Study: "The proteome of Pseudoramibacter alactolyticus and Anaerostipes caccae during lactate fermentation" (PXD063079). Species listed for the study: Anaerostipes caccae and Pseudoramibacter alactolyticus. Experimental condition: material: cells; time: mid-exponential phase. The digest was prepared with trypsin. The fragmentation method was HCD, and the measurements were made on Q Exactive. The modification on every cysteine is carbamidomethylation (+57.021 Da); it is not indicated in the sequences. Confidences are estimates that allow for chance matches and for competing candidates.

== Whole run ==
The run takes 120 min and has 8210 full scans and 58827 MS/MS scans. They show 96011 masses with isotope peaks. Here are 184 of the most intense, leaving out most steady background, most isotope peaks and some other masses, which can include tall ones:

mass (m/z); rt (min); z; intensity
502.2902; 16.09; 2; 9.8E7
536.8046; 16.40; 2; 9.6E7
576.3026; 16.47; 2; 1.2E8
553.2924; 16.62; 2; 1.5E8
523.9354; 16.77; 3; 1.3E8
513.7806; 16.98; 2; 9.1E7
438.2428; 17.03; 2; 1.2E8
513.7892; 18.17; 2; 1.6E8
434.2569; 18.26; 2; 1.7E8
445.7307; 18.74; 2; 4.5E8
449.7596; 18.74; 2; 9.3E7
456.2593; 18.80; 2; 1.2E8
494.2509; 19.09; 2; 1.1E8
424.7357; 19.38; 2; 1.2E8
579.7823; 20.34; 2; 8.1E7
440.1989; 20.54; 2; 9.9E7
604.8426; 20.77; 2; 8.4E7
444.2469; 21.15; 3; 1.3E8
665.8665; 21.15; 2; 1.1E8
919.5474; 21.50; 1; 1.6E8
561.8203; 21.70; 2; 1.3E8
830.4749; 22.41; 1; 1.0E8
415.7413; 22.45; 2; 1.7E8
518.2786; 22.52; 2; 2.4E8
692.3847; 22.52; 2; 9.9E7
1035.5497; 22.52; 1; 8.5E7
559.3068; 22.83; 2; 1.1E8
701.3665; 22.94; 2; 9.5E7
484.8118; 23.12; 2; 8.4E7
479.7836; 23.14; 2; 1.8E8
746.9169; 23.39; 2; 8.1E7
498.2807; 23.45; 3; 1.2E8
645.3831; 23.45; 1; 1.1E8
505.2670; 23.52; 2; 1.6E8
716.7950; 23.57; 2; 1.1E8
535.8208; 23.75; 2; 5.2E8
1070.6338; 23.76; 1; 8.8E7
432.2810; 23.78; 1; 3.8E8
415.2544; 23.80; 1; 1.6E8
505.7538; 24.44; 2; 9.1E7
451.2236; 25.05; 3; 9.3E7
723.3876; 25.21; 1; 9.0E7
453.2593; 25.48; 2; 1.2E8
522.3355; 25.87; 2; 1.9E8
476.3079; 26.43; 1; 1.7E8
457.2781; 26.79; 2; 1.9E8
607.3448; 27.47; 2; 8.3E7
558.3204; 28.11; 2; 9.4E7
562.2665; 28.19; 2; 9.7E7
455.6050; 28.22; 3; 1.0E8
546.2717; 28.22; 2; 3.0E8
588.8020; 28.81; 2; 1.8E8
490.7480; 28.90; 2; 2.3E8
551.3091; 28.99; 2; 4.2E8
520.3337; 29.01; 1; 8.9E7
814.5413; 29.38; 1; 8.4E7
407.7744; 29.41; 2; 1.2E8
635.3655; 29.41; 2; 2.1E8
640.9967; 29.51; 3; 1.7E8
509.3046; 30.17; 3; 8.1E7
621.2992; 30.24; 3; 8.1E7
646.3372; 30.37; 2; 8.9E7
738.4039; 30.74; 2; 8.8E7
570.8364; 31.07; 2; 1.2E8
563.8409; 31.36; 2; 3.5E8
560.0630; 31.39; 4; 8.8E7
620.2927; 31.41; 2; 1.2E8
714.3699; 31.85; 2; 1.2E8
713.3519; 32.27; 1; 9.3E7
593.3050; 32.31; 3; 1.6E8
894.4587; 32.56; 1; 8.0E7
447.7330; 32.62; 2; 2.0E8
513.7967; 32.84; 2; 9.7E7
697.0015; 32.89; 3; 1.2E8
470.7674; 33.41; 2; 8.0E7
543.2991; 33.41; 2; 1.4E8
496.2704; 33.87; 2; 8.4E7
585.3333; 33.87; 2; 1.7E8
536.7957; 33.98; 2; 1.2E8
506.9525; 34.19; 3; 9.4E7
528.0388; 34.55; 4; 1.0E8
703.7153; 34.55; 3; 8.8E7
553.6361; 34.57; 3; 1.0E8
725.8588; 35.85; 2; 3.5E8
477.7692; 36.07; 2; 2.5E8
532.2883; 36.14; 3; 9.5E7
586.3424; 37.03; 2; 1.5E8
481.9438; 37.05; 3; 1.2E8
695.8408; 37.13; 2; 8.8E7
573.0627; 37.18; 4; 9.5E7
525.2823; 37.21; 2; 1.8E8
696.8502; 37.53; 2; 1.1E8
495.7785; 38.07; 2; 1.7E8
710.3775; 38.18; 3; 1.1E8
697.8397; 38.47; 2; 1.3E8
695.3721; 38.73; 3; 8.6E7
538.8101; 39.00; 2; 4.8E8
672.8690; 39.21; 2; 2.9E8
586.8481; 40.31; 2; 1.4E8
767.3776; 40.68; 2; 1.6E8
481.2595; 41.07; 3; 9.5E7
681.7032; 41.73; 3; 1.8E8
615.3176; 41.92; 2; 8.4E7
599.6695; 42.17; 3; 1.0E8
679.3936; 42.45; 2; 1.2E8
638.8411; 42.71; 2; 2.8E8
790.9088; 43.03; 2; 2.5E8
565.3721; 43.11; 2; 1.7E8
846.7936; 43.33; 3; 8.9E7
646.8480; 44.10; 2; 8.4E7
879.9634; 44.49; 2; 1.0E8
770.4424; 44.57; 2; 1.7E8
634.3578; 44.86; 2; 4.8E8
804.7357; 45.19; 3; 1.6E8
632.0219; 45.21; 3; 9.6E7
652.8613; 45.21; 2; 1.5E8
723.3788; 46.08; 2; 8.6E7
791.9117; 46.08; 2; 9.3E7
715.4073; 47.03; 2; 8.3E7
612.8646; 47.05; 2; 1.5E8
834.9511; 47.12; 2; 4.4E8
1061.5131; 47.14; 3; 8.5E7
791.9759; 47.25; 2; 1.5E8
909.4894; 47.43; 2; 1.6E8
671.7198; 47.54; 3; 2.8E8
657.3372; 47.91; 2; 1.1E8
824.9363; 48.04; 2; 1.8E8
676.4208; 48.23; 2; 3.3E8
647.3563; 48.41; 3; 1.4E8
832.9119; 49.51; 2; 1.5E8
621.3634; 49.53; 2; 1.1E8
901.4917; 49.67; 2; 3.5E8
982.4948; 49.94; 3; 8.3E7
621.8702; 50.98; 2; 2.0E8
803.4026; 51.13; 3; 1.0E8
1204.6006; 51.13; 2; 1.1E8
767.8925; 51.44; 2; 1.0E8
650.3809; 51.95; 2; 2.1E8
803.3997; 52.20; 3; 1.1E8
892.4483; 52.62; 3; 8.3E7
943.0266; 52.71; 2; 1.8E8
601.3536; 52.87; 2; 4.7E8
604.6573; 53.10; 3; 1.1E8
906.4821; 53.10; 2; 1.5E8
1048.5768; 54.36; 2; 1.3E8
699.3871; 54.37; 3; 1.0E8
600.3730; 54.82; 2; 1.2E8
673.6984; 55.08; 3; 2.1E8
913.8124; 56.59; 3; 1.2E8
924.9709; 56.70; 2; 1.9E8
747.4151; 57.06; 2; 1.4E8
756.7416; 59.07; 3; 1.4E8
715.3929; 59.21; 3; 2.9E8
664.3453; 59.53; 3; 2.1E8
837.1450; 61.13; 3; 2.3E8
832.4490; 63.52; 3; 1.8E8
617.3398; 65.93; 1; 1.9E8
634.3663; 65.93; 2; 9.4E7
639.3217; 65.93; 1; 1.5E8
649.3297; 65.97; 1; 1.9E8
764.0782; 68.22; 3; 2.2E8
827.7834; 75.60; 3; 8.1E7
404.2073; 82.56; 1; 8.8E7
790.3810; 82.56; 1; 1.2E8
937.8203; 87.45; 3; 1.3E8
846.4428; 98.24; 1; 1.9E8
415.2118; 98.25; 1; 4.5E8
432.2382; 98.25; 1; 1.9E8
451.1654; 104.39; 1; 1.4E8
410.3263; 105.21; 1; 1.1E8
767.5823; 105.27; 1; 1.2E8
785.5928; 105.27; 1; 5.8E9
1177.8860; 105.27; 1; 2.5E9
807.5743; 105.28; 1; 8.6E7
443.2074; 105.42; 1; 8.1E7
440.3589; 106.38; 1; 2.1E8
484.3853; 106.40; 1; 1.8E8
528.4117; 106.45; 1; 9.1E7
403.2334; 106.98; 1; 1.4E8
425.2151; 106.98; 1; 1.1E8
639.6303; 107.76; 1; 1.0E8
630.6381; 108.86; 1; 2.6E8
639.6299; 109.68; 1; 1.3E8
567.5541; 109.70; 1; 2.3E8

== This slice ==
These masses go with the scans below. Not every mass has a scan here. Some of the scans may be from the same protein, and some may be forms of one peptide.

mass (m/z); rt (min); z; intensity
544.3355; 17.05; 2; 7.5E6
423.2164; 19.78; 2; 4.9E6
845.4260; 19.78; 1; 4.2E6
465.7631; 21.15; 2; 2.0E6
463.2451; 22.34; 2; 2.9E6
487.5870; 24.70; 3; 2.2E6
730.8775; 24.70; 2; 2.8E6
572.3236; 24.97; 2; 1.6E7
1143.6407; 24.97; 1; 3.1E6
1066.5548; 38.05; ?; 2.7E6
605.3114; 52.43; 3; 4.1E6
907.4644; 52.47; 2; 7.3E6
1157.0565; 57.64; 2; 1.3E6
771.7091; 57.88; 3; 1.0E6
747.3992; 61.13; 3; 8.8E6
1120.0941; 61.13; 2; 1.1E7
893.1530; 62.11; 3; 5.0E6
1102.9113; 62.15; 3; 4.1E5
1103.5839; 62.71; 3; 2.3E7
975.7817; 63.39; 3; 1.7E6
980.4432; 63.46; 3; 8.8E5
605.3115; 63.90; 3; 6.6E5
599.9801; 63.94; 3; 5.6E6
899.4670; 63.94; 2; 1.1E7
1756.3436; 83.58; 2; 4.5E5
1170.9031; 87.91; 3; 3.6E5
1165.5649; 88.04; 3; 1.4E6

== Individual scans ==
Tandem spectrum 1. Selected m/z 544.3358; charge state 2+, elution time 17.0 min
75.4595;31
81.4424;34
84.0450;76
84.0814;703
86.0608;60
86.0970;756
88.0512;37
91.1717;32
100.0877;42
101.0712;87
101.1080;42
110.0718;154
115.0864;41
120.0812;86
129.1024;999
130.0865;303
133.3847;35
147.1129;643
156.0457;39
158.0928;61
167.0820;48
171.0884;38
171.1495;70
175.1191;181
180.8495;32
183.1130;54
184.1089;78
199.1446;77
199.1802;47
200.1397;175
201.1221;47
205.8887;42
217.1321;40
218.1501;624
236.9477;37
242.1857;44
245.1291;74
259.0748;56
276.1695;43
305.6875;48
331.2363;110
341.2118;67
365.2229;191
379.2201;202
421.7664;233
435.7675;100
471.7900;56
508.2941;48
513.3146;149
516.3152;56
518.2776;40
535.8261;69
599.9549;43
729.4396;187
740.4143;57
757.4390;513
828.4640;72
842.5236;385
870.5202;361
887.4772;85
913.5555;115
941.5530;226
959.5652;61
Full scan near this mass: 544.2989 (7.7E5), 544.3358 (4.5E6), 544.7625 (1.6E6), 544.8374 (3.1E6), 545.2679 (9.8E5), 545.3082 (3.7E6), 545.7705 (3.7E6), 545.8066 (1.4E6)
Rank 1: KRVEPFIAK [0.99]
Source protein: Glycerol dehydrogenase (ANACAC_02454, B0MFB9, Anaerostipes caccae)
Fragment matches: 84.0450: immonium E-H2O, 84.0814: immonium K-NH3, 86.0970: immonium L/I, 101.1080: a1, 120.0812: immonium F, 129.1024: y1-H2O, 130.0865: y1-NH3, 147.1129: y1, 200.1397: y2-H2O, 201.1221: y2-NH3, 217.1321: internal PF-CO, 218.1501: y2, 245.1291: internal PF, 305.6875: b5²⁺, 331.2363: y3, 379.2201: b6²⁺, 435.7675: b7²⁺, 513.3146: b4, 535.8261: p-NH3²⁺, 729.4396: a6, 740.4143: b6-NH3, 757.4390: b6, 842.5236: a7, 870.5202: b7, 941.5530: b8, 959.5652: y8

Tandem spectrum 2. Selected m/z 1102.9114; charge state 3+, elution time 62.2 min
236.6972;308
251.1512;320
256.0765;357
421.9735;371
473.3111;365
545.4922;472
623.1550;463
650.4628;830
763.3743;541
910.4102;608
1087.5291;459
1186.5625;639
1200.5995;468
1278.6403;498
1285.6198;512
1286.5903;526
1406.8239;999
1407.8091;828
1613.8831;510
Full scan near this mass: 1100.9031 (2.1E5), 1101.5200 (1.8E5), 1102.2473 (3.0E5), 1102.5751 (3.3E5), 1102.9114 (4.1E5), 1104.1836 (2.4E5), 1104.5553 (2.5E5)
Rank 1: KPVIIVPTIASTDAPCSALSVIYTDDGVFEK [0.60]
Source protein: Glycerol dehydrogenase (ANACAC_02454, B0MFB9, Anaerostipes caccae), if the peptide is right
Fragment matches: 650.4628: b6, 910.4102: y8, 1186.5625: y10, 1285.6198: y11, 1406.8239: b14

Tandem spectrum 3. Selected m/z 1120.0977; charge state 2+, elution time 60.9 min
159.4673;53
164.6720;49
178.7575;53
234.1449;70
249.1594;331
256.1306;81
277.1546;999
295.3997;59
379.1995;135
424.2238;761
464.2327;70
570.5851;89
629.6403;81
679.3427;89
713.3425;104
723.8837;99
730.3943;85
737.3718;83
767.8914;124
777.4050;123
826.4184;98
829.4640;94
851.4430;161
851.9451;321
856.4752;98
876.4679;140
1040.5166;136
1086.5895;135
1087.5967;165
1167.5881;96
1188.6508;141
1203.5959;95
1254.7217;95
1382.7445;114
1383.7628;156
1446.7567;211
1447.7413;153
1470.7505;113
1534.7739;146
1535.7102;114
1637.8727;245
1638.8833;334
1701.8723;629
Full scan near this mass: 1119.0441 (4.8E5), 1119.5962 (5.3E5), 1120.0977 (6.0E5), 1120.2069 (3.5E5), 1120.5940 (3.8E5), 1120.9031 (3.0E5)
Rank 1: YLFLPASPNM[Oxidation]VLVDTDIVSK as its M+1 isotope [0.85] or YLFLPASP[Oxidation]NMVLVDTDIVSK as its M+1 isotope [0.05]
The doubt is over which residue is modified.
Source protein: Glycerol dehydrogenase (ANACAC_02454, B0MFB9, Anaerostipes caccae)
Fragment matches, assuming the first: 234.1449: y2, 249.1594: a2, 256.1306: internal PAS, 277.1546: b2, 424.2238: b3, 723.8837: y13²⁺, 777.4050: y7, 851.4430: y16²⁺, 851.9451: y16²⁺ 13C, 876.4679: y8, 1087.5967: p-CH4SO²⁺, 1446.7567: y13, 1637.8727: y16-CH4SO, 1638.8833: y16-CH4SO 13C, 1701.8723: y16

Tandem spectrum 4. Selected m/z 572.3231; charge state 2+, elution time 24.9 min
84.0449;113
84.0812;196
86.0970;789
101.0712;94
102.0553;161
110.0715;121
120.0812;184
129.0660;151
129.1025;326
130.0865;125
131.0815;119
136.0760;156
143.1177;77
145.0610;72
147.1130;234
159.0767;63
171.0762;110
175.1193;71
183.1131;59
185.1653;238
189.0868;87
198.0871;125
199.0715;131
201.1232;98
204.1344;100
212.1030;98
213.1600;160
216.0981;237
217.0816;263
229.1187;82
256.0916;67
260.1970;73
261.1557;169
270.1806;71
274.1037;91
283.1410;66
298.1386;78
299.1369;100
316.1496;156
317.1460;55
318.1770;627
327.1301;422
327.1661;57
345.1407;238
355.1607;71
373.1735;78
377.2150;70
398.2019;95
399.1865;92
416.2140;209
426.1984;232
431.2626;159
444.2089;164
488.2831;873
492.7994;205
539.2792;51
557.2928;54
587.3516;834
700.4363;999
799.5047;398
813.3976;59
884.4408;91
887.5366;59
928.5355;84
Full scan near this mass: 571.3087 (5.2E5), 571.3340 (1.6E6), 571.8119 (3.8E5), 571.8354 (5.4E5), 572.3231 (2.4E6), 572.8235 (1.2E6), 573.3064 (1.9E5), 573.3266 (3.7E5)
Rank 1: AGSEVIVGIGGGK [0.99]
Source protein: Glycerol dehydrogenase (ANACAC_02454, B0MFB9, Anaerostipes caccae)
Fragment matches: 84.0449: immonium E-H2O, 84.0812: immonium K-NH3, 86.0970: immonium L/I, 101.0712: a2, 102.0553: immonium E, 129.0660: b2, 129.1025: y1-H2O, 130.0865: y1-NH3, 145.0610: internal GS, 147.1130: y1, 185.1653: internal VI-CO, 189.0868: internal SE-CO, 198.0871: b3-H2O, 199.0715: internal SE-H2O, 201.1232: internal EV-CO, 204.1344: y2, 213.1600: internal VI, 216.0981: b3, 217.0816: internal SE, 229.1187: internal EV, 256.0916: internal GSE-H2O, 261.1557: y3, 270.1806: internal IVG, 274.1037: internal GSE, 298.1386: internal SEV-H2O, 316.1496: internal SEV, 317.1460: a4, 318.1770: y4, 327.1301: b4-H2O, 345.1407: b4, 373.1735: internal GSEV, 416.2140: a5, 426.1984: b5-H2O, 431.2626: y5, 444.2089: b5, 488.2831: y6, 539.2792: b6-H2O, 557.2928: b6, 587.3516: y7, 700.4363: y8, 799.5047: y9

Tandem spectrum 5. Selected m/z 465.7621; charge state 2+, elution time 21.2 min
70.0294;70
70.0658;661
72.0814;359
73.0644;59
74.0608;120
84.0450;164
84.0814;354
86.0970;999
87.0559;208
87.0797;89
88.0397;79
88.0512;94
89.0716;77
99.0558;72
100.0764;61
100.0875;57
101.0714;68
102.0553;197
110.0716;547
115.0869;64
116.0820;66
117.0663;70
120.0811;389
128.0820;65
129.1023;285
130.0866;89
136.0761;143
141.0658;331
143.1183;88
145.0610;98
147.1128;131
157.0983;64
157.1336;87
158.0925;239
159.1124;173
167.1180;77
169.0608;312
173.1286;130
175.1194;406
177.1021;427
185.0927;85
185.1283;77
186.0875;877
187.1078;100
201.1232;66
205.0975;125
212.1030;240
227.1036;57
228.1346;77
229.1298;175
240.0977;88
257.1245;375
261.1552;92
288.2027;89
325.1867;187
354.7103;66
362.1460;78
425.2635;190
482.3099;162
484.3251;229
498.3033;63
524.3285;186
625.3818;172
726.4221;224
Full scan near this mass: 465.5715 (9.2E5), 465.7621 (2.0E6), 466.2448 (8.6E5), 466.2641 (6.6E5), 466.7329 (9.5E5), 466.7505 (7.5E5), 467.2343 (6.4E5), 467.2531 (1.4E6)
Rank 1: GFTTVLHR [0.99]
Source protein: Cupin domain protein (ANACAC_02735, B0MGL7, Anaerostipes caccae)
Fragment matches: 72.0814: immonium V, 74.0608: immonium T, 86.0970: immonium L/I, 110.0716: immonium H, 120.0811: immonium F, 158.0925: y1-NH3, 175.1194: y1, 177.1021: a2, 205.0975: b2, 354.7103: y6-H2O²⁺, 425.2635: y3, 524.3285: y4, 625.3818: y5, 726.4221: y6

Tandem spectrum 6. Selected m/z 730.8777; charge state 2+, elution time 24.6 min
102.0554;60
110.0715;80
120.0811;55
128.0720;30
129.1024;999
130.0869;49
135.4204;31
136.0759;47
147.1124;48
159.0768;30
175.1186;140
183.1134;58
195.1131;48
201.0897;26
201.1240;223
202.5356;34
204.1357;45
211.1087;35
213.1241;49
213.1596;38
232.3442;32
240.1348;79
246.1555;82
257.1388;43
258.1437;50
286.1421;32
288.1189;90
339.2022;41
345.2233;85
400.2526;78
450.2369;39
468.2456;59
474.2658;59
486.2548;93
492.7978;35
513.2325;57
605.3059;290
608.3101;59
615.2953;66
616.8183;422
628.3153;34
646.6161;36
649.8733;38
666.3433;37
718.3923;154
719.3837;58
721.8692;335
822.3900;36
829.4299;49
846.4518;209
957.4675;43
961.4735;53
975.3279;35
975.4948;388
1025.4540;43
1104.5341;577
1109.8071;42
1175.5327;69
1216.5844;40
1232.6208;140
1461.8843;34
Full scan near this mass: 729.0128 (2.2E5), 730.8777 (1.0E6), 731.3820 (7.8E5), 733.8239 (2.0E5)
Rank 1: EVKEEQIMEVAR [0.99]
Source protein: Glycerol dehydrogenase (ANACAC_02454, B0MFB9, Anaerostipes caccae)
Fragment matches: 102.0554: a1, 175.1186: y1, 201.1240: a2, 211.1087: b2-H2O, 240.1348: internal KE-H2O, 246.1555: y2, 258.1437: internal KE, 339.2022: b3-H2O, 345.2233: y3, 468.2456: b4-H2O, 474.2658: y4, 486.2548: b4, 605.3059: y5, 615.2953: b5, 616.8183: y10²⁺, 718.3923: y6, 721.8692: p-H2O²⁺, 829.4299: y7-NH3, 846.4518: y7, 975.4948: y8, 1104.5341: y9, 1232.6208: y10

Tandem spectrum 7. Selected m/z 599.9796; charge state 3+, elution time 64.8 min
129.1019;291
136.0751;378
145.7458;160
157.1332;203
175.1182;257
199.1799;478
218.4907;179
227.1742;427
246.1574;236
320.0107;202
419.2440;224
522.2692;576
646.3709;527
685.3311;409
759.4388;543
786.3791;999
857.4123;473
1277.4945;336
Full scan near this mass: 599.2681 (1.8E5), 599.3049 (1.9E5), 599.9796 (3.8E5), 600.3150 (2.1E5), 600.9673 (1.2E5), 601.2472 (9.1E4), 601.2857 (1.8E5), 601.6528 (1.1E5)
Rank 1: LLVAGMGDALATYFEAR [0.90]
Source protein: Glycerol dehydrogenase (ANACAC_02454, B0MFB9, Anaerostipes caccae)
Fragment matches: 136.0751: immonium Y, 175.1182: y1, 199.1799: a2, 227.1742: b2, 246.1574: y2, 522.2692: y4, 685.3311: y5, 786.3791: y6, 857.4123: y7

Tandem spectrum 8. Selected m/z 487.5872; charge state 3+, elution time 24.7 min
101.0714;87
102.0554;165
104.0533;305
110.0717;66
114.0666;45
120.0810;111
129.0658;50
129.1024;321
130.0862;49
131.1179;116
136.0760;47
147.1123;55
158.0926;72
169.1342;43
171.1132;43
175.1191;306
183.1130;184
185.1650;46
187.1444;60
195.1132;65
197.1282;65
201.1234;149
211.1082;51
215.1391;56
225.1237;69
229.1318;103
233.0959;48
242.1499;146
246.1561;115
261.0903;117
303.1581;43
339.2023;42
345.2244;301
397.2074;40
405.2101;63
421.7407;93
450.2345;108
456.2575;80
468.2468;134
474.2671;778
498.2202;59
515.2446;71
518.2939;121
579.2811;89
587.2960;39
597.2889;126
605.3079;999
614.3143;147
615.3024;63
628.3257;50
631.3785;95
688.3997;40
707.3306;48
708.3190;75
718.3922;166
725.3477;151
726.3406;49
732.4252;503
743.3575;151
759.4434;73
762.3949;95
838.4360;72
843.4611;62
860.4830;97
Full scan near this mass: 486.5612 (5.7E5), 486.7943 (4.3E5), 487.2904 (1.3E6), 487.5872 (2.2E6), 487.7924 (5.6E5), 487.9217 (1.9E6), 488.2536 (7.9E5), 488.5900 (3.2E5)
The same neutral mass as scan 6, in a different charge state and at about the same time. Recurring here: that scan's b5, y1, y2, y3, y4, y5 and y6.
Rank 1: EVKEEQIMEVAR [0.99]
Source protein: Glycerol dehydrogenase (ANACAC_02454, B0MFB9, Anaerostipes caccae)
Fragment matches: 101.0714: immonium Q, 102.0554: a1, 104.0533: immonium M, 158.0926: y1-NH3, 171.1132: internal VA, 175.1191: y1, 201.1234: a2, 211.1082: b2-H2O, 229.1318: y2-NH3, 233.0959: internal ME-CO, 242.1499: internal QI, 246.1561: y2, 261.0903: internal ME, 303.1581: y5²⁺, 339.2023: b3-H2O, 345.2244: y3, 456.2575: y4-H2O, 468.2468: b4-H2O, 474.2671: y4, 515.2446: internal KEEQ, 587.2960: y5-H2O, 597.2889: b5-H2O, 605.3079: y5, 615.3024: b5, 718.3922: y6, 725.3477: b6-H2O, 743.3575: b6, 838.4360: b7-H2O

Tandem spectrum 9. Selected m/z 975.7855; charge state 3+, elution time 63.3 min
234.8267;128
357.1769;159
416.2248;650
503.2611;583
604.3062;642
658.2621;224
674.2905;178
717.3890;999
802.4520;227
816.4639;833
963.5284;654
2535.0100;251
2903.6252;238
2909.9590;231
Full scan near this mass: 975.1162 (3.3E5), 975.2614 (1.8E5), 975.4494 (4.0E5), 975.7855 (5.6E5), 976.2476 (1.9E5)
Rank 1: GEMENLCTYAENYGTNLFVLTSPSGR as its M+2 isotope [0.85]
Source protein: Glycerol dehydrogenase (ANACAC_02454, B0MFB9, Anaerostipes caccae)
Fragment matches: 357.1769: internal ENL, 416.2248: y4, 503.2611: y5, 604.3062: y6, 674.2905: b6, 717.3890: y7, 816.4639: y8, 963.5284: y9

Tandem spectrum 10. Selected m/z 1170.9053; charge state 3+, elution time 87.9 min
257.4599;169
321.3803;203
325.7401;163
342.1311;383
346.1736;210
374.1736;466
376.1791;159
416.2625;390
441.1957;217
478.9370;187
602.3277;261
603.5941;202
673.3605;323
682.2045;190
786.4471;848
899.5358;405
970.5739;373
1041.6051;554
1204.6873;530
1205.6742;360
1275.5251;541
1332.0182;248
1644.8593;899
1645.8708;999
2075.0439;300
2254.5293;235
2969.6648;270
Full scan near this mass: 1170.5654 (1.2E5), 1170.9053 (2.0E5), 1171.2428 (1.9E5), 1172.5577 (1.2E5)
Rank 1: LACSPDDTLGNM[Oxidation]PFEVTPEDVYAAIIAADALGR as its M+2 isotope [0.50] or LACSPDDTLGNMP[Oxidation]FEVTPEDVYAAIIAADALGR as its M+2 isotope [0.30] or LACSP[Oxidation]DDTLGNMPFEVTPEDVYAAIIAADALGR as its M+2 isotope [0.05]
The doubt is over which residue is modified.
Source protein: Glycerol dehydrogenase (ANACAC_02454, B0MFB9, Anaerostipes caccae)
Fragment matches, assuming the first: 342.1311: internal PED, 374.1736: internal PFE, 416.2625: y4, 441.1957: internal PEDV, 602.3277: y6, 673.3605: y7, 786.4471: y8, 899.5358: y9, 970.5739: y10, 1041.6051: y11, 1204.6873: y12, 1644.8593: y16, 1645.8708: y16 13C

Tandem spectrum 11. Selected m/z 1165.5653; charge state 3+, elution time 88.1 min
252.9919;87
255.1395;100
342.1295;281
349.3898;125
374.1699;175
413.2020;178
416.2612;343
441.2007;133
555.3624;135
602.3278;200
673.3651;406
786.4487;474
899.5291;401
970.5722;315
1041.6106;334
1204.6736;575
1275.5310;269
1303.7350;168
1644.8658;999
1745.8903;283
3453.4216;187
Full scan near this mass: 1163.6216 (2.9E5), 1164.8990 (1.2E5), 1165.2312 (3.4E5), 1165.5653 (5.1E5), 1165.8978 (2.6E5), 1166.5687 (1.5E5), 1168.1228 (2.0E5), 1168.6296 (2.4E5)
Rank 1: LACSPDDTLGNMPFEVTPEDVYAAIIAADALGR as its M+2 isotope [0.90]
Source protein: Glycerol dehydrogenase (ANACAC_02454, B0MFB9, Anaerostipes caccae)
Fragment matches: 342.1295: internal PED, 374.1699: internal PFE, 416.2612: y4, 441.2007: internal PEDV, 602.3278: y6, 673.3651: y7, 786.4487: y8, 899.5291: y9, 970.5722: y10, 1041.6106: y11, 1204.6736: y12, 1275.5310: b12, 1303.7350: y13, 1644.8658: y16

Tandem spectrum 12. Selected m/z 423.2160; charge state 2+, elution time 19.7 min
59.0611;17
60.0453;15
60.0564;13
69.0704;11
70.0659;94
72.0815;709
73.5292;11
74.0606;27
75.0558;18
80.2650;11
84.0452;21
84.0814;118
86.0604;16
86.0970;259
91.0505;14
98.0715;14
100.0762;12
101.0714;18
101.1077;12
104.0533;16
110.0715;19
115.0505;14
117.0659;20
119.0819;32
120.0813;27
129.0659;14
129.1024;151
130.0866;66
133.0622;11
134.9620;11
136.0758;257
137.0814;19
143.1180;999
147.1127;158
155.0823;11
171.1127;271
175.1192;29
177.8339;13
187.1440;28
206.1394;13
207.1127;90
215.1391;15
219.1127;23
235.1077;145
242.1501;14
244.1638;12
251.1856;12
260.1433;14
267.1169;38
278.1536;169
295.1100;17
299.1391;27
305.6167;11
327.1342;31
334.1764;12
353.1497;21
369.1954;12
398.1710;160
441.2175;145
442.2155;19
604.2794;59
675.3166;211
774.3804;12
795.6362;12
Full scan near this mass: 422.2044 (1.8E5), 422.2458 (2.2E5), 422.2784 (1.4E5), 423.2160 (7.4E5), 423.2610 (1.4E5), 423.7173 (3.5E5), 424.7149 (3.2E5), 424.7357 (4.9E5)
Rank 1: AVAYYMK [0.99]
Source protein: Glycerol dehydrogenase (ANACAC_02454, B0MFB9, Anaerostipes caccae)
Fragment matches: 72.0815: immonium V, 84.0814: immonium K-NH3, 101.1077: immonium K, 104.0533: immonium M, 129.1024: y1-H2O, 130.0866: y1-NH3, 136.0758: immonium Y, 143.1180: a2, 147.1127: y1, 171.1127: b2, 207.1127: internal AY-CO, 235.1077: internal AY, 242.1501: b3, 260.1433: y2-H2O, 267.1169: internal YM-CO, 278.1536: y2, 295.1100: internal YM, 299.1391: internal YY-CO, 327.1342: internal YY, 334.1764: internal VAY, 398.1710: internal AYY, 441.2175: y3, 604.2794: y4, 675.3166: y5, 774.3804: y6

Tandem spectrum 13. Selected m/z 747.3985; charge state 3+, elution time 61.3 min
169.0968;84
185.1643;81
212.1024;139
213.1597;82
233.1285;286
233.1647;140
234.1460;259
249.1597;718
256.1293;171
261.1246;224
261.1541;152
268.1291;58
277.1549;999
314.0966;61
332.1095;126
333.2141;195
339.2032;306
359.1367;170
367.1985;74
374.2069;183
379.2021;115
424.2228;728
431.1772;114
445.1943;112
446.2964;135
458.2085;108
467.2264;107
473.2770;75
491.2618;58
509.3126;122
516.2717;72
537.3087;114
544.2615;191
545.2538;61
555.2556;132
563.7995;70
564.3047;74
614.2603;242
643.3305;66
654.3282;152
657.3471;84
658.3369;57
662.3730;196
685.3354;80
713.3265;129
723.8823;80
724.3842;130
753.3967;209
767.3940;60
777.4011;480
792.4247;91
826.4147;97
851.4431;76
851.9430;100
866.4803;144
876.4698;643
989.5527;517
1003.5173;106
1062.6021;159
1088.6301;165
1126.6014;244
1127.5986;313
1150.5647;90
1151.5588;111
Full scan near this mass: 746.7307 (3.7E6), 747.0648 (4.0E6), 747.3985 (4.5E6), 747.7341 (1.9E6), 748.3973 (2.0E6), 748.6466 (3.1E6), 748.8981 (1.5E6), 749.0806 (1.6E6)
Rank 1: YLFLPASPNM[Oxidation]VLVDTDIVSK as its M+2 isotope [0.90] or YLFLPASP[Oxidation]NMVLVDTDIVSK as its M+2 isotope [0.05]
The doubt is over which residue is modified.
Source protein: Glycerol dehydrogenase (ANACAC_02454, B0MFB9, Anaerostipes caccae)
Fragment matches, assuming the first: 169.0968: internal PA, 185.1643: internal VL-CO, 212.1024: internal PN, 213.1597: internal VL, 234.1460: y2, 249.1597: a2, 256.1293: internal PAS, 277.1549: b2, 314.0966: internal DTD-H2O, 332.1095: internal DTD, 333.2141: y3, 359.1367: internal PNM[Oxidation], 424.2228: b3, 431.1772: internal VDTD, 445.1943: internal DTDI, 446.2964: y4, 458.2085: internal PNM[Oxidation]V, 467.2264: internal PASPN, 509.3126: a4, 537.3087: b4, 614.2603: internal PASPNM[Oxidation], 662.3730: y6, 723.8823: y13²⁺, 724.3842: y13²⁺ 13C, 767.3940: y14²⁺, 777.4011: y7, 792.4247: b7, 851.4431: y16²⁺, 851.9430: y16²⁺ 13C, 876.4698: y8, 989.5527: y9, 1003.5173: b9, 1088.6301: y10, 1150.5647: b10, 1151.5588: b10 13C

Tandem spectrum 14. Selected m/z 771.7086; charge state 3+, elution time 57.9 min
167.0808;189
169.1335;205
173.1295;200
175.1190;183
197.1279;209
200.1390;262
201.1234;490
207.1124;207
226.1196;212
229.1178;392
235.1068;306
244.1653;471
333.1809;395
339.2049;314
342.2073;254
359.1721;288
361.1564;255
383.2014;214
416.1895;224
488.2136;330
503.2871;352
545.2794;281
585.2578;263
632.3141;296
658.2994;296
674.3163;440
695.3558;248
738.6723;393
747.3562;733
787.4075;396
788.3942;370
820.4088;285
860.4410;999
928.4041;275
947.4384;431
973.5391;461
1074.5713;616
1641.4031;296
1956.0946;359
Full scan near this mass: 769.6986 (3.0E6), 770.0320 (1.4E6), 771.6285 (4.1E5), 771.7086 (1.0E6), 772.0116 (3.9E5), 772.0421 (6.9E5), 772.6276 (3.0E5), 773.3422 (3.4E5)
Rank 1: AAM[Oxidation]ALAELCYETLIDEGIDAK [0.99]
Source protein: Glycerol dehydrogenase (ANACAC_02454, B0MFB9, Anaerostipes caccae)
Fragment matches: 200.1390: y2-H2O, 201.1234: y2-NH3, 226.1196: b3-CH4SO, 229.1178: internal ID, 333.1809: y3, 342.2073: internal LID, 361.1564: b4, 503.2871: y5, 545.2794: b6, 674.3163: b7, 747.3562: y7, 787.4075: b8, 820.4088: y14²⁺, 860.4410: y8, 947.4384: b9, 973.5391: y9, 1074.5713: y10

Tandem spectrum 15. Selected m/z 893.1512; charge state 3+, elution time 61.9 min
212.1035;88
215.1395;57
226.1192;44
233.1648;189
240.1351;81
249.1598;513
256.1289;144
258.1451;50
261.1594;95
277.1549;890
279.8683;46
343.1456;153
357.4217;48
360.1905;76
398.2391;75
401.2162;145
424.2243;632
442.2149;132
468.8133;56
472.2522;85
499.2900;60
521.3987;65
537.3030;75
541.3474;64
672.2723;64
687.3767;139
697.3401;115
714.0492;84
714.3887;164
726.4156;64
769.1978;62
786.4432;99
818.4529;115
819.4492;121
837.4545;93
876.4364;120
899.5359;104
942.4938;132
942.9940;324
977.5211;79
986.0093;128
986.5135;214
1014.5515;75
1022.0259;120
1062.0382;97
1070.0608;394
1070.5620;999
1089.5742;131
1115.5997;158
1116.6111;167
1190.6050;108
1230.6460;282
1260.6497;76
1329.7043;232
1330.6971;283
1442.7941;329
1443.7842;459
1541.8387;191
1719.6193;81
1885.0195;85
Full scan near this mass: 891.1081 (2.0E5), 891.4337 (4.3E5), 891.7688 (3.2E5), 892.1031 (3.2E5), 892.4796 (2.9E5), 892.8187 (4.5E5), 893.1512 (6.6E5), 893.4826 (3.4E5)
Rank 1: YLFLPASPNMVLVDTDIVSKAPER as its M+2 isotope [0.85] or YLFLPASPN[Deamidated]MVLVDTDIVSKAPER as its M+1 isotope [0.15]
The 1 Da shift has two readings: isotope or deamidation.
Source protein: Glycerol dehydrogenase (ANACAC_02454, B0MFB9, Anaerostipes caccae)
Fragment matches, assuming the first: 212.1035: internal PN, 233.1648: internal LF-CO, 249.1598: a2, 256.1289: internal PAS, 261.1594: internal LF, 277.1549: b2, 343.1456: internal PNM, 401.2162: y3, 424.2243: b3, 442.2149: internal PNMV, 472.2522: y4, 537.3030: b4, 687.3767: y6, 786.4432: y7, 899.5359: y8, 942.4938: y17²⁺, 942.9940: y17²⁺ 13C, 986.0093: y18²⁺, 986.5135: b9-NH3, 1014.5515: y9, 1070.0608: y20²⁺, 1070.5620: y20²⁺ 13C, 1115.5997: y10, 1116.6111: y10 13C, 1230.6460: y11, 1329.7043: y12, 1330.6971: y12 13C, 1442.7941: y13, 1541.8387: y14

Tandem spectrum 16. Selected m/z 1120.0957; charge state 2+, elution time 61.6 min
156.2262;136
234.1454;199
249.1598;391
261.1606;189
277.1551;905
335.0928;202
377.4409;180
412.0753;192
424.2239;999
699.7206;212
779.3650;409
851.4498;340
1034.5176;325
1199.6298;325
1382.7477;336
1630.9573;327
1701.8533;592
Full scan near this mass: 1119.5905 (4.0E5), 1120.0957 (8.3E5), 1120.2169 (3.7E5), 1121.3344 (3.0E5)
Rank 1: YLFLPASPNM[Oxidation]VLVDTDIVSK as its M+1 isotope [0.50]
Source protein: Glycerol dehydrogenase (ANACAC_02454, B0MFB9, Anaerostipes caccae), if the peptide is right
Fragment matches: 234.1454: y2, 249.1598: a2, 261.1606: internal LF, 277.1551: b2, 424.2239: b3, 851.4498: y16²⁺, 1382.7477: y13-CH4SO

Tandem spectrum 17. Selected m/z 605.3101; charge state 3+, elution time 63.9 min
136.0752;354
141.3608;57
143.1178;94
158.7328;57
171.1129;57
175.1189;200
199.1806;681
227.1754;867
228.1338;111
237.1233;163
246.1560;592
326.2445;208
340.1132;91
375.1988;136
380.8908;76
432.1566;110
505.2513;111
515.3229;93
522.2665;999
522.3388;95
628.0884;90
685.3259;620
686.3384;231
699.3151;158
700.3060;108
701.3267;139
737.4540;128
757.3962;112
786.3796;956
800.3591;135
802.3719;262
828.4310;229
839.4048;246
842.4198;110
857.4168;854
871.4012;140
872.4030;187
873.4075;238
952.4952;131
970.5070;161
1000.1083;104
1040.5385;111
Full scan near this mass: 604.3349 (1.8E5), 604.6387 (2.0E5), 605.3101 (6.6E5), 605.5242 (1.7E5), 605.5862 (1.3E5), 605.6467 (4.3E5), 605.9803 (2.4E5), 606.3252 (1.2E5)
Compared with scan 7, this peptide measures about 15.99 Da heavier. The peaks in common include scan 7's b2, y1, y2, y4, y5, y6 and y7.
Rank 1: LLVAGM[Oxidation]GDALATYFEAR [0.99]
Source protein: Glycerol dehydrogenase (ANACAC_02454, B0MFB9, Anaerostipes caccae)
Fragment matches: 136.0752: immonium Y, 143.1178: internal VA-CO, 171.1129: internal VA, 175.1189: y1, 199.1806: a2, 227.1754: b2, 228.1338: internal VAG, 246.1560: y2, 326.2445: b3, 375.1988: y3, 522.2665: y4, 685.3259: y5, 786.3796: y6, 839.4048: y7-H2O, 857.4168: y7, 952.4952: y8-H2O, 970.5070: y8

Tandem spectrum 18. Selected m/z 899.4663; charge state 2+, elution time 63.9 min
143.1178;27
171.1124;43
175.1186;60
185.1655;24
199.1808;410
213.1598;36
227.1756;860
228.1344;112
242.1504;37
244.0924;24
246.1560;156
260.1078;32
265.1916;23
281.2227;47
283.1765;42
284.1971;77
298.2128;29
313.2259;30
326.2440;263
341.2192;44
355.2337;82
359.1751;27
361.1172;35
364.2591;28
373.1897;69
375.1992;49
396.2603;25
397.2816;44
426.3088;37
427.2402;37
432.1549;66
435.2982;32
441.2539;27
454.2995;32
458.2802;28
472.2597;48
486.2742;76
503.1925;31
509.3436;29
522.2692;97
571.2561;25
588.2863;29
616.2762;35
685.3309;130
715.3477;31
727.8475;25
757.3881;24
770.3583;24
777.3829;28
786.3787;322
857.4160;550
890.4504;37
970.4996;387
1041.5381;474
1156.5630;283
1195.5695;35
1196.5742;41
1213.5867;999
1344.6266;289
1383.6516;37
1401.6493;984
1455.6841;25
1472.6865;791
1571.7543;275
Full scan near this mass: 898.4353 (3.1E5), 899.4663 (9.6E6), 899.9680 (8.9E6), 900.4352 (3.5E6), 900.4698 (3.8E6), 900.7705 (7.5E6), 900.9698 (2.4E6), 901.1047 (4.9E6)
Same neutral mass as scan 7, in a different charge state. Shared peaks include that scan's b2, y1, y2, y4, y5, y6 and y7.
Rank 1: LLVAGMGDALATYFEAR [0.99]
Source protein: Glycerol dehydrogenase (ANACAC_02454, B0MFB9, Anaerostipes caccae)
Fragment matches: 143.1178: internal VA-CO, 171.1124: internal VA, 175.1186: y1, 185.1655: internal LV-CO, 199.1808: a2, 213.1598: internal LV, 227.1756: b2, 228.1344: internal VAG, 244.0924: internal GDA, 246.1560: y2, 260.1078: internal AGM, 284.1971: internal LVA, 326.2440: b3, 341.2192: internal LVAG, 359.1751: internal VAGM, 361.1172: internal GMGD, 375.1992: y3, 397.2816: b4, 426.3088: a5, 454.2995: b5, 522.2692: y4, 685.3309: y5, 727.8475: y14-H2O²⁺, 757.3881: b8, 786.3787: y6, 857.4160: y7, 970.4996: y8, 1041.5381: y9, 1156.5630: y10, 1195.5695: y11-H2O, 1196.5742: y11-H2O 13C, 1213.5867: y11, 1344.6266: y12, 1401.6493: y13, 1472.6865: y14, 1571.7543: y15

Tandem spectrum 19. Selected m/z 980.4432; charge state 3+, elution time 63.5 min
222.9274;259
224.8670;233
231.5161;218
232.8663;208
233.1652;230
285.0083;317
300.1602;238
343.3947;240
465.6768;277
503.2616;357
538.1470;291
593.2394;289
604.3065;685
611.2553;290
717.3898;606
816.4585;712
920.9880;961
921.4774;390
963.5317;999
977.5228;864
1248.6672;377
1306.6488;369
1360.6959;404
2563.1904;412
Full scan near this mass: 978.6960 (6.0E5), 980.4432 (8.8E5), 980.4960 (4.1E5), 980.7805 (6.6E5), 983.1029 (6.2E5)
Rank 1: GEM[Oxidation]ENLCTYAENYGTNLFVLTSPSGR [0.60]
Source protein: Glycerol dehydrogenase (ANACAC_02454, B0MFB9, Anaerostipes caccae), if the peptide is right
Fragment matches: 503.2616: y5, 604.3065: y6, 717.3898: y7, 816.4585: y8, 963.5317: y9

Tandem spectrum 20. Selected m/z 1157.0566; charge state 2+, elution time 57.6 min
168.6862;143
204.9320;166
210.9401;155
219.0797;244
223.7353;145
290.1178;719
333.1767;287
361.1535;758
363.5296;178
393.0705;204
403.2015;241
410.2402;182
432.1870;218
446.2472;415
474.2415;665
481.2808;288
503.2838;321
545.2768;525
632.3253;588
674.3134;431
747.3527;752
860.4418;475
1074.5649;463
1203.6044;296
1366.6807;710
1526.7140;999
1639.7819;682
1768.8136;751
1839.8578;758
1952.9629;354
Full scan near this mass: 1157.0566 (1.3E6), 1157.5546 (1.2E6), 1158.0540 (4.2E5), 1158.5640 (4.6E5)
The same neutral mass as scan 14, in a different charge state and at about the same time. Shared peaks include that scan's b4, b6, b7, y3, y5, y7, y8 and y10.
Rank 1: AAM[Oxidation]ALAELCYETLIDEGIDAK [0.99]
Source protein: Glycerol dehydrogenase (ANACAC_02454, B0MFB9, Anaerostipes caccae)
Fragment matches: 219.0797: internal AM[Oxidation], 290.1178: b3, 333.1767: y3, 361.1535: b4, 403.2015: internal AM[Oxidation]AL, 410.2402: b5-CH4SO, 446.2472: a5, 474.2415: b5, 481.2808: b6-CH4SO, 503.2838: y5, 545.2768: b6, 632.3253: y6, 674.3134: b7, 747.3527: y7, 860.4418: y8, 1074.5649: y10, 1203.6044: y11, 1366.6807: y12, 1526.7140: y13, 1639.7819: y14, 1768.8136: y15, 1839.8578: y16, 1952.9629: y17

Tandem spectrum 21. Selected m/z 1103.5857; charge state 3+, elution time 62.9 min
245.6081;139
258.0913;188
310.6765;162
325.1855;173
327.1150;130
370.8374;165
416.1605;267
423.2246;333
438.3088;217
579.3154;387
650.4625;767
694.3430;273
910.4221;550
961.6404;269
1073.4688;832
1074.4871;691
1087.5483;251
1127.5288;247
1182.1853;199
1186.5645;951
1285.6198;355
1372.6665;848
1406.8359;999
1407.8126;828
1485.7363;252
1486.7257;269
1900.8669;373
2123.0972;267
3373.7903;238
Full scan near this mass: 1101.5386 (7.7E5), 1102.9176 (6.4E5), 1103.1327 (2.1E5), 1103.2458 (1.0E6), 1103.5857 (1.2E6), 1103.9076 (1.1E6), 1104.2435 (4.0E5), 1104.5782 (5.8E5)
Rank 1: KPVIIVPTIASTDAPCSALSVIYTDDGVFEK as its M+2 isotope [0.90]
Source protein: Glycerol dehydrogenase (ANACAC_02454, B0MFB9, Anaerostipes caccae)
Fragment matches: 258.0913: internal PC, 416.1605: internal APCS, 423.2246: y3, 438.3088: b4, 579.3154: y5, 650.4625: b6, 694.3430: y6, 910.4221: y8, 961.6404: b9, 1073.4688: y9, 1186.5645: y10, 1285.6198: y11, 1372.6665: y12, 1406.8359: b14, 1485.7363: y13, 1900.8669: y17

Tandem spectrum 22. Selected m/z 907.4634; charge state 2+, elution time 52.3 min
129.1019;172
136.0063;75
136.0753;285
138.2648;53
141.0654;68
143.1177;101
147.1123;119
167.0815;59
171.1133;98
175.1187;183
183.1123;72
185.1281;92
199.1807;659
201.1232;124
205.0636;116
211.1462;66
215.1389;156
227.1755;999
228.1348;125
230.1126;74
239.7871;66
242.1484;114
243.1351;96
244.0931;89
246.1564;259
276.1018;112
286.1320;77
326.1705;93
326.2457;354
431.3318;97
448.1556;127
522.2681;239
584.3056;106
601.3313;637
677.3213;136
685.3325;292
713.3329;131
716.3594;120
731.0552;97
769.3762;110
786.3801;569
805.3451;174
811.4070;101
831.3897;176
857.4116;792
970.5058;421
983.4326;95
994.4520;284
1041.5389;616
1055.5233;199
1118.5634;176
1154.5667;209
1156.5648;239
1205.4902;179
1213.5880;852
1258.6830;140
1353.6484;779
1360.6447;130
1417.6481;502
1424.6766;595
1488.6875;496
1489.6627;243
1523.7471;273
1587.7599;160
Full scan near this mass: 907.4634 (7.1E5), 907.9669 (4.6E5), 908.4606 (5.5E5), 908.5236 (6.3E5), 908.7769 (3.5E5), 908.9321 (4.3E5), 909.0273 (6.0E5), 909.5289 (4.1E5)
Same neutral mass as scan 17, in a different charge state, but 12 min earlier. Shared peaks include scan 17's b3, y1, y2, y4, y5, y6, y7 and y8.
Rank 1: LLVAGM[Oxidation]GDALATYFEAR [0.99]
Source protein: Glycerol dehydrogenase (ANACAC_02454, B0MFB9, Anaerostipes caccae)
Fragment matches: 136.0753: immonium Y, 143.1177: internal VA-CO, 171.1133: internal VA, 175.1187: y1, 185.1281: internal AL, 199.1807: a2, 205.0636: internal GM[Oxidation], 227.1755: b2, 228.1348: internal VAG, 244.0931: internal GDA, 246.1564: y2, 276.1018: internal AGM[Oxidation], 326.2457: b3, 522.2681: y4, 601.3313: b6, 685.3325: y5, 786.3801: y6, 857.4116: y7, 970.5058: y8, 1041.5389: y9, 1156.5648: y10, 1213.5880: y11, 1353.6484: y13-CH4SO, 1417.6481: y13, 1424.6766: y14-CH4SO, 1488.6875: y14, 1523.7471: y15-CH4SO, 1587.7599: y15

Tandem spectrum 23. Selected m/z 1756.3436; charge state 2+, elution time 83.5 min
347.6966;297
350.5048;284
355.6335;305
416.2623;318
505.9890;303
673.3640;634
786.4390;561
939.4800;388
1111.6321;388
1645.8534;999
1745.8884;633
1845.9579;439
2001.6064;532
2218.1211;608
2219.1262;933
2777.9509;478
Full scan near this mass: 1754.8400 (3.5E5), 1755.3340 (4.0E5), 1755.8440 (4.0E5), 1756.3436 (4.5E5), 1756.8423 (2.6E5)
Rank 1: LACSPDDTLGNM[Oxidation]PFEVTPEDVYAAIIAADALGR as its M+3 isotope [0.50] or LACSP[Oxidation]DDTLGNMPFEVTPEDVYAAIIAADALGR as its M+3 isotope [0.05]
The doubt is over which residue is modified.
Source protein: Glycerol dehydrogenase (ANACAC_02454, B0MFB9, Anaerostipes caccae), if the peptide is right
Fragment matches, assuming the first: 416.2623: y4, 673.3640: y7, 786.4390: y8, 1745.8884: y17, 2218.1211: y21, 2219.1262: y21 13C

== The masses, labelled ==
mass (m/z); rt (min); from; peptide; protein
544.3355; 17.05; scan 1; KRVEPFIAK; Glycerol dehydrogenase (B0MFB9)
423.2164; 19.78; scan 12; AVAYYMK; Glycerol dehydrogenase (B0MFB9)
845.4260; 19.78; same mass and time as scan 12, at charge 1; AVAYYMK; Glycerol dehydrogenase (B0MFB9)
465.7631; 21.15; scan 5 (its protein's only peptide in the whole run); GFTTVLHR; Cupin domain protein (B0MGL7) (rests on one peptide)
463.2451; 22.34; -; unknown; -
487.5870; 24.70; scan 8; EVKEEQIMEVAR; Glycerol dehydrogenase (B0MFB9)
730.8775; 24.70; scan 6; EVKEEQIMEVAR; Glycerol dehydrogenase (B0MFB9)
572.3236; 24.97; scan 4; AGSEVIVGIGGGK; Glycerol dehydrogenase (B0MFB9)
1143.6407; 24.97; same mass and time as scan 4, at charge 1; AGSEVIVGIGGGK; Glycerol dehydrogenase (B0MFB9)
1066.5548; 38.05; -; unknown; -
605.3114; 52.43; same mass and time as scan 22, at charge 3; LLVAGM[Oxidation]GDALATYFEAR; Glycerol dehydrogenase (B0MFB9)
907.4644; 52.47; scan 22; LLVAGM[Oxidation]GDALATYFEAR; Glycerol dehydrogenase (B0MFB9)
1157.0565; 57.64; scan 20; AAM[Oxidation]ALAELCYETLIDEGIDAK; Glycerol dehydrogenase (B0MFB9)
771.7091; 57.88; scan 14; AAM[Oxidation]ALAELCYETLIDEGIDAK; Glycerol dehydrogenase (B0MFB9)
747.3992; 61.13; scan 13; YLFLPASPNM[Oxidation]VLVDTDIVSK as its M+2 isotope (site uncertain); Glycerol dehydrogenase (B0MFB9)
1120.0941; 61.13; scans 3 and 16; YLFLPASPNM[Oxidation]VLVDTDIVSK as its M+1 isotope (site uncertain); Glycerol dehydrogenase (B0MFB9)
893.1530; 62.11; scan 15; YLFLPASPNMVLVDTDIVSKAPER as its M+2 isotope; Glycerol dehydrogenase (B0MFB9)
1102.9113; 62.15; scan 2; KPVIIVPTIASTDAPCSALSVIYTDDGVFEK (uncertain); Glycerol dehydrogenase (B0MFB9), if the peptide is right
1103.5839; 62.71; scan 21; KPVIIVPTIASTDAPCSALSVIYTDDGVFEK as its M+2 isotope; Glycerol dehydrogenase (B0MFB9)
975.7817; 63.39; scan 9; GEMENLCTYAENYGTNLFVLTSPSGR as its M+2 isotope; Glycerol dehydrogenase (B0MFB9)
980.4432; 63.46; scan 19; GEM[Oxidation]ENLCTYAENYGTNLFVLTSPSGR (uncertain); Glycerol dehydrogenase (B0MFB9), if the peptide is right
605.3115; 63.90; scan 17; LLVAGM[Oxidation]GDALATYFEAR; Glycerol dehydrogenase (B0MFB9)
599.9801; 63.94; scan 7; LLVAGMGDALATYFEAR; Glycerol dehydrogenase (B0MFB9)
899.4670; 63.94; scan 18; LLVAGMGDALATYFEAR; Glycerol dehydrogenase (B0MFB9)
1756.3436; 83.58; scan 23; LACSPDDTLGNM[Oxidation]PFEVTPEDVYAAIIAADALGR as its M+3 isotope (uncertain); Glycerol dehydrogenase (B0MFB9), if the peptide is right
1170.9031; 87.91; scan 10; LACSPDDTLGNM[Oxidation]PFEVTPEDVYAAIIAADALGR as its M+2 isotope (site uncertain); Glycerol dehydrogenase (B0MFB9)
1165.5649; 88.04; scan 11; LACSPDDTLGNMPFEVTPEDVYAAIIAADALGR as its M+2 isotope; Glycerol dehydrogenase (B0MFB9)

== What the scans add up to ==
- Scans 1, 3, 4, 6, 7, 8, 9, 10, 11, 12, 13, 14, 15, 17, 18, 20, 21 and 22: 11 peptides of Glycerol dehydrogenase (ANACAC_02454, B0MFB9, Anaerostipes caccae). These scans cover residues 16-50, 81-93, 100-178, 196-216 and 314-358 of its 360 residues. Scans 2, 16, 19 and 23 may belong here too.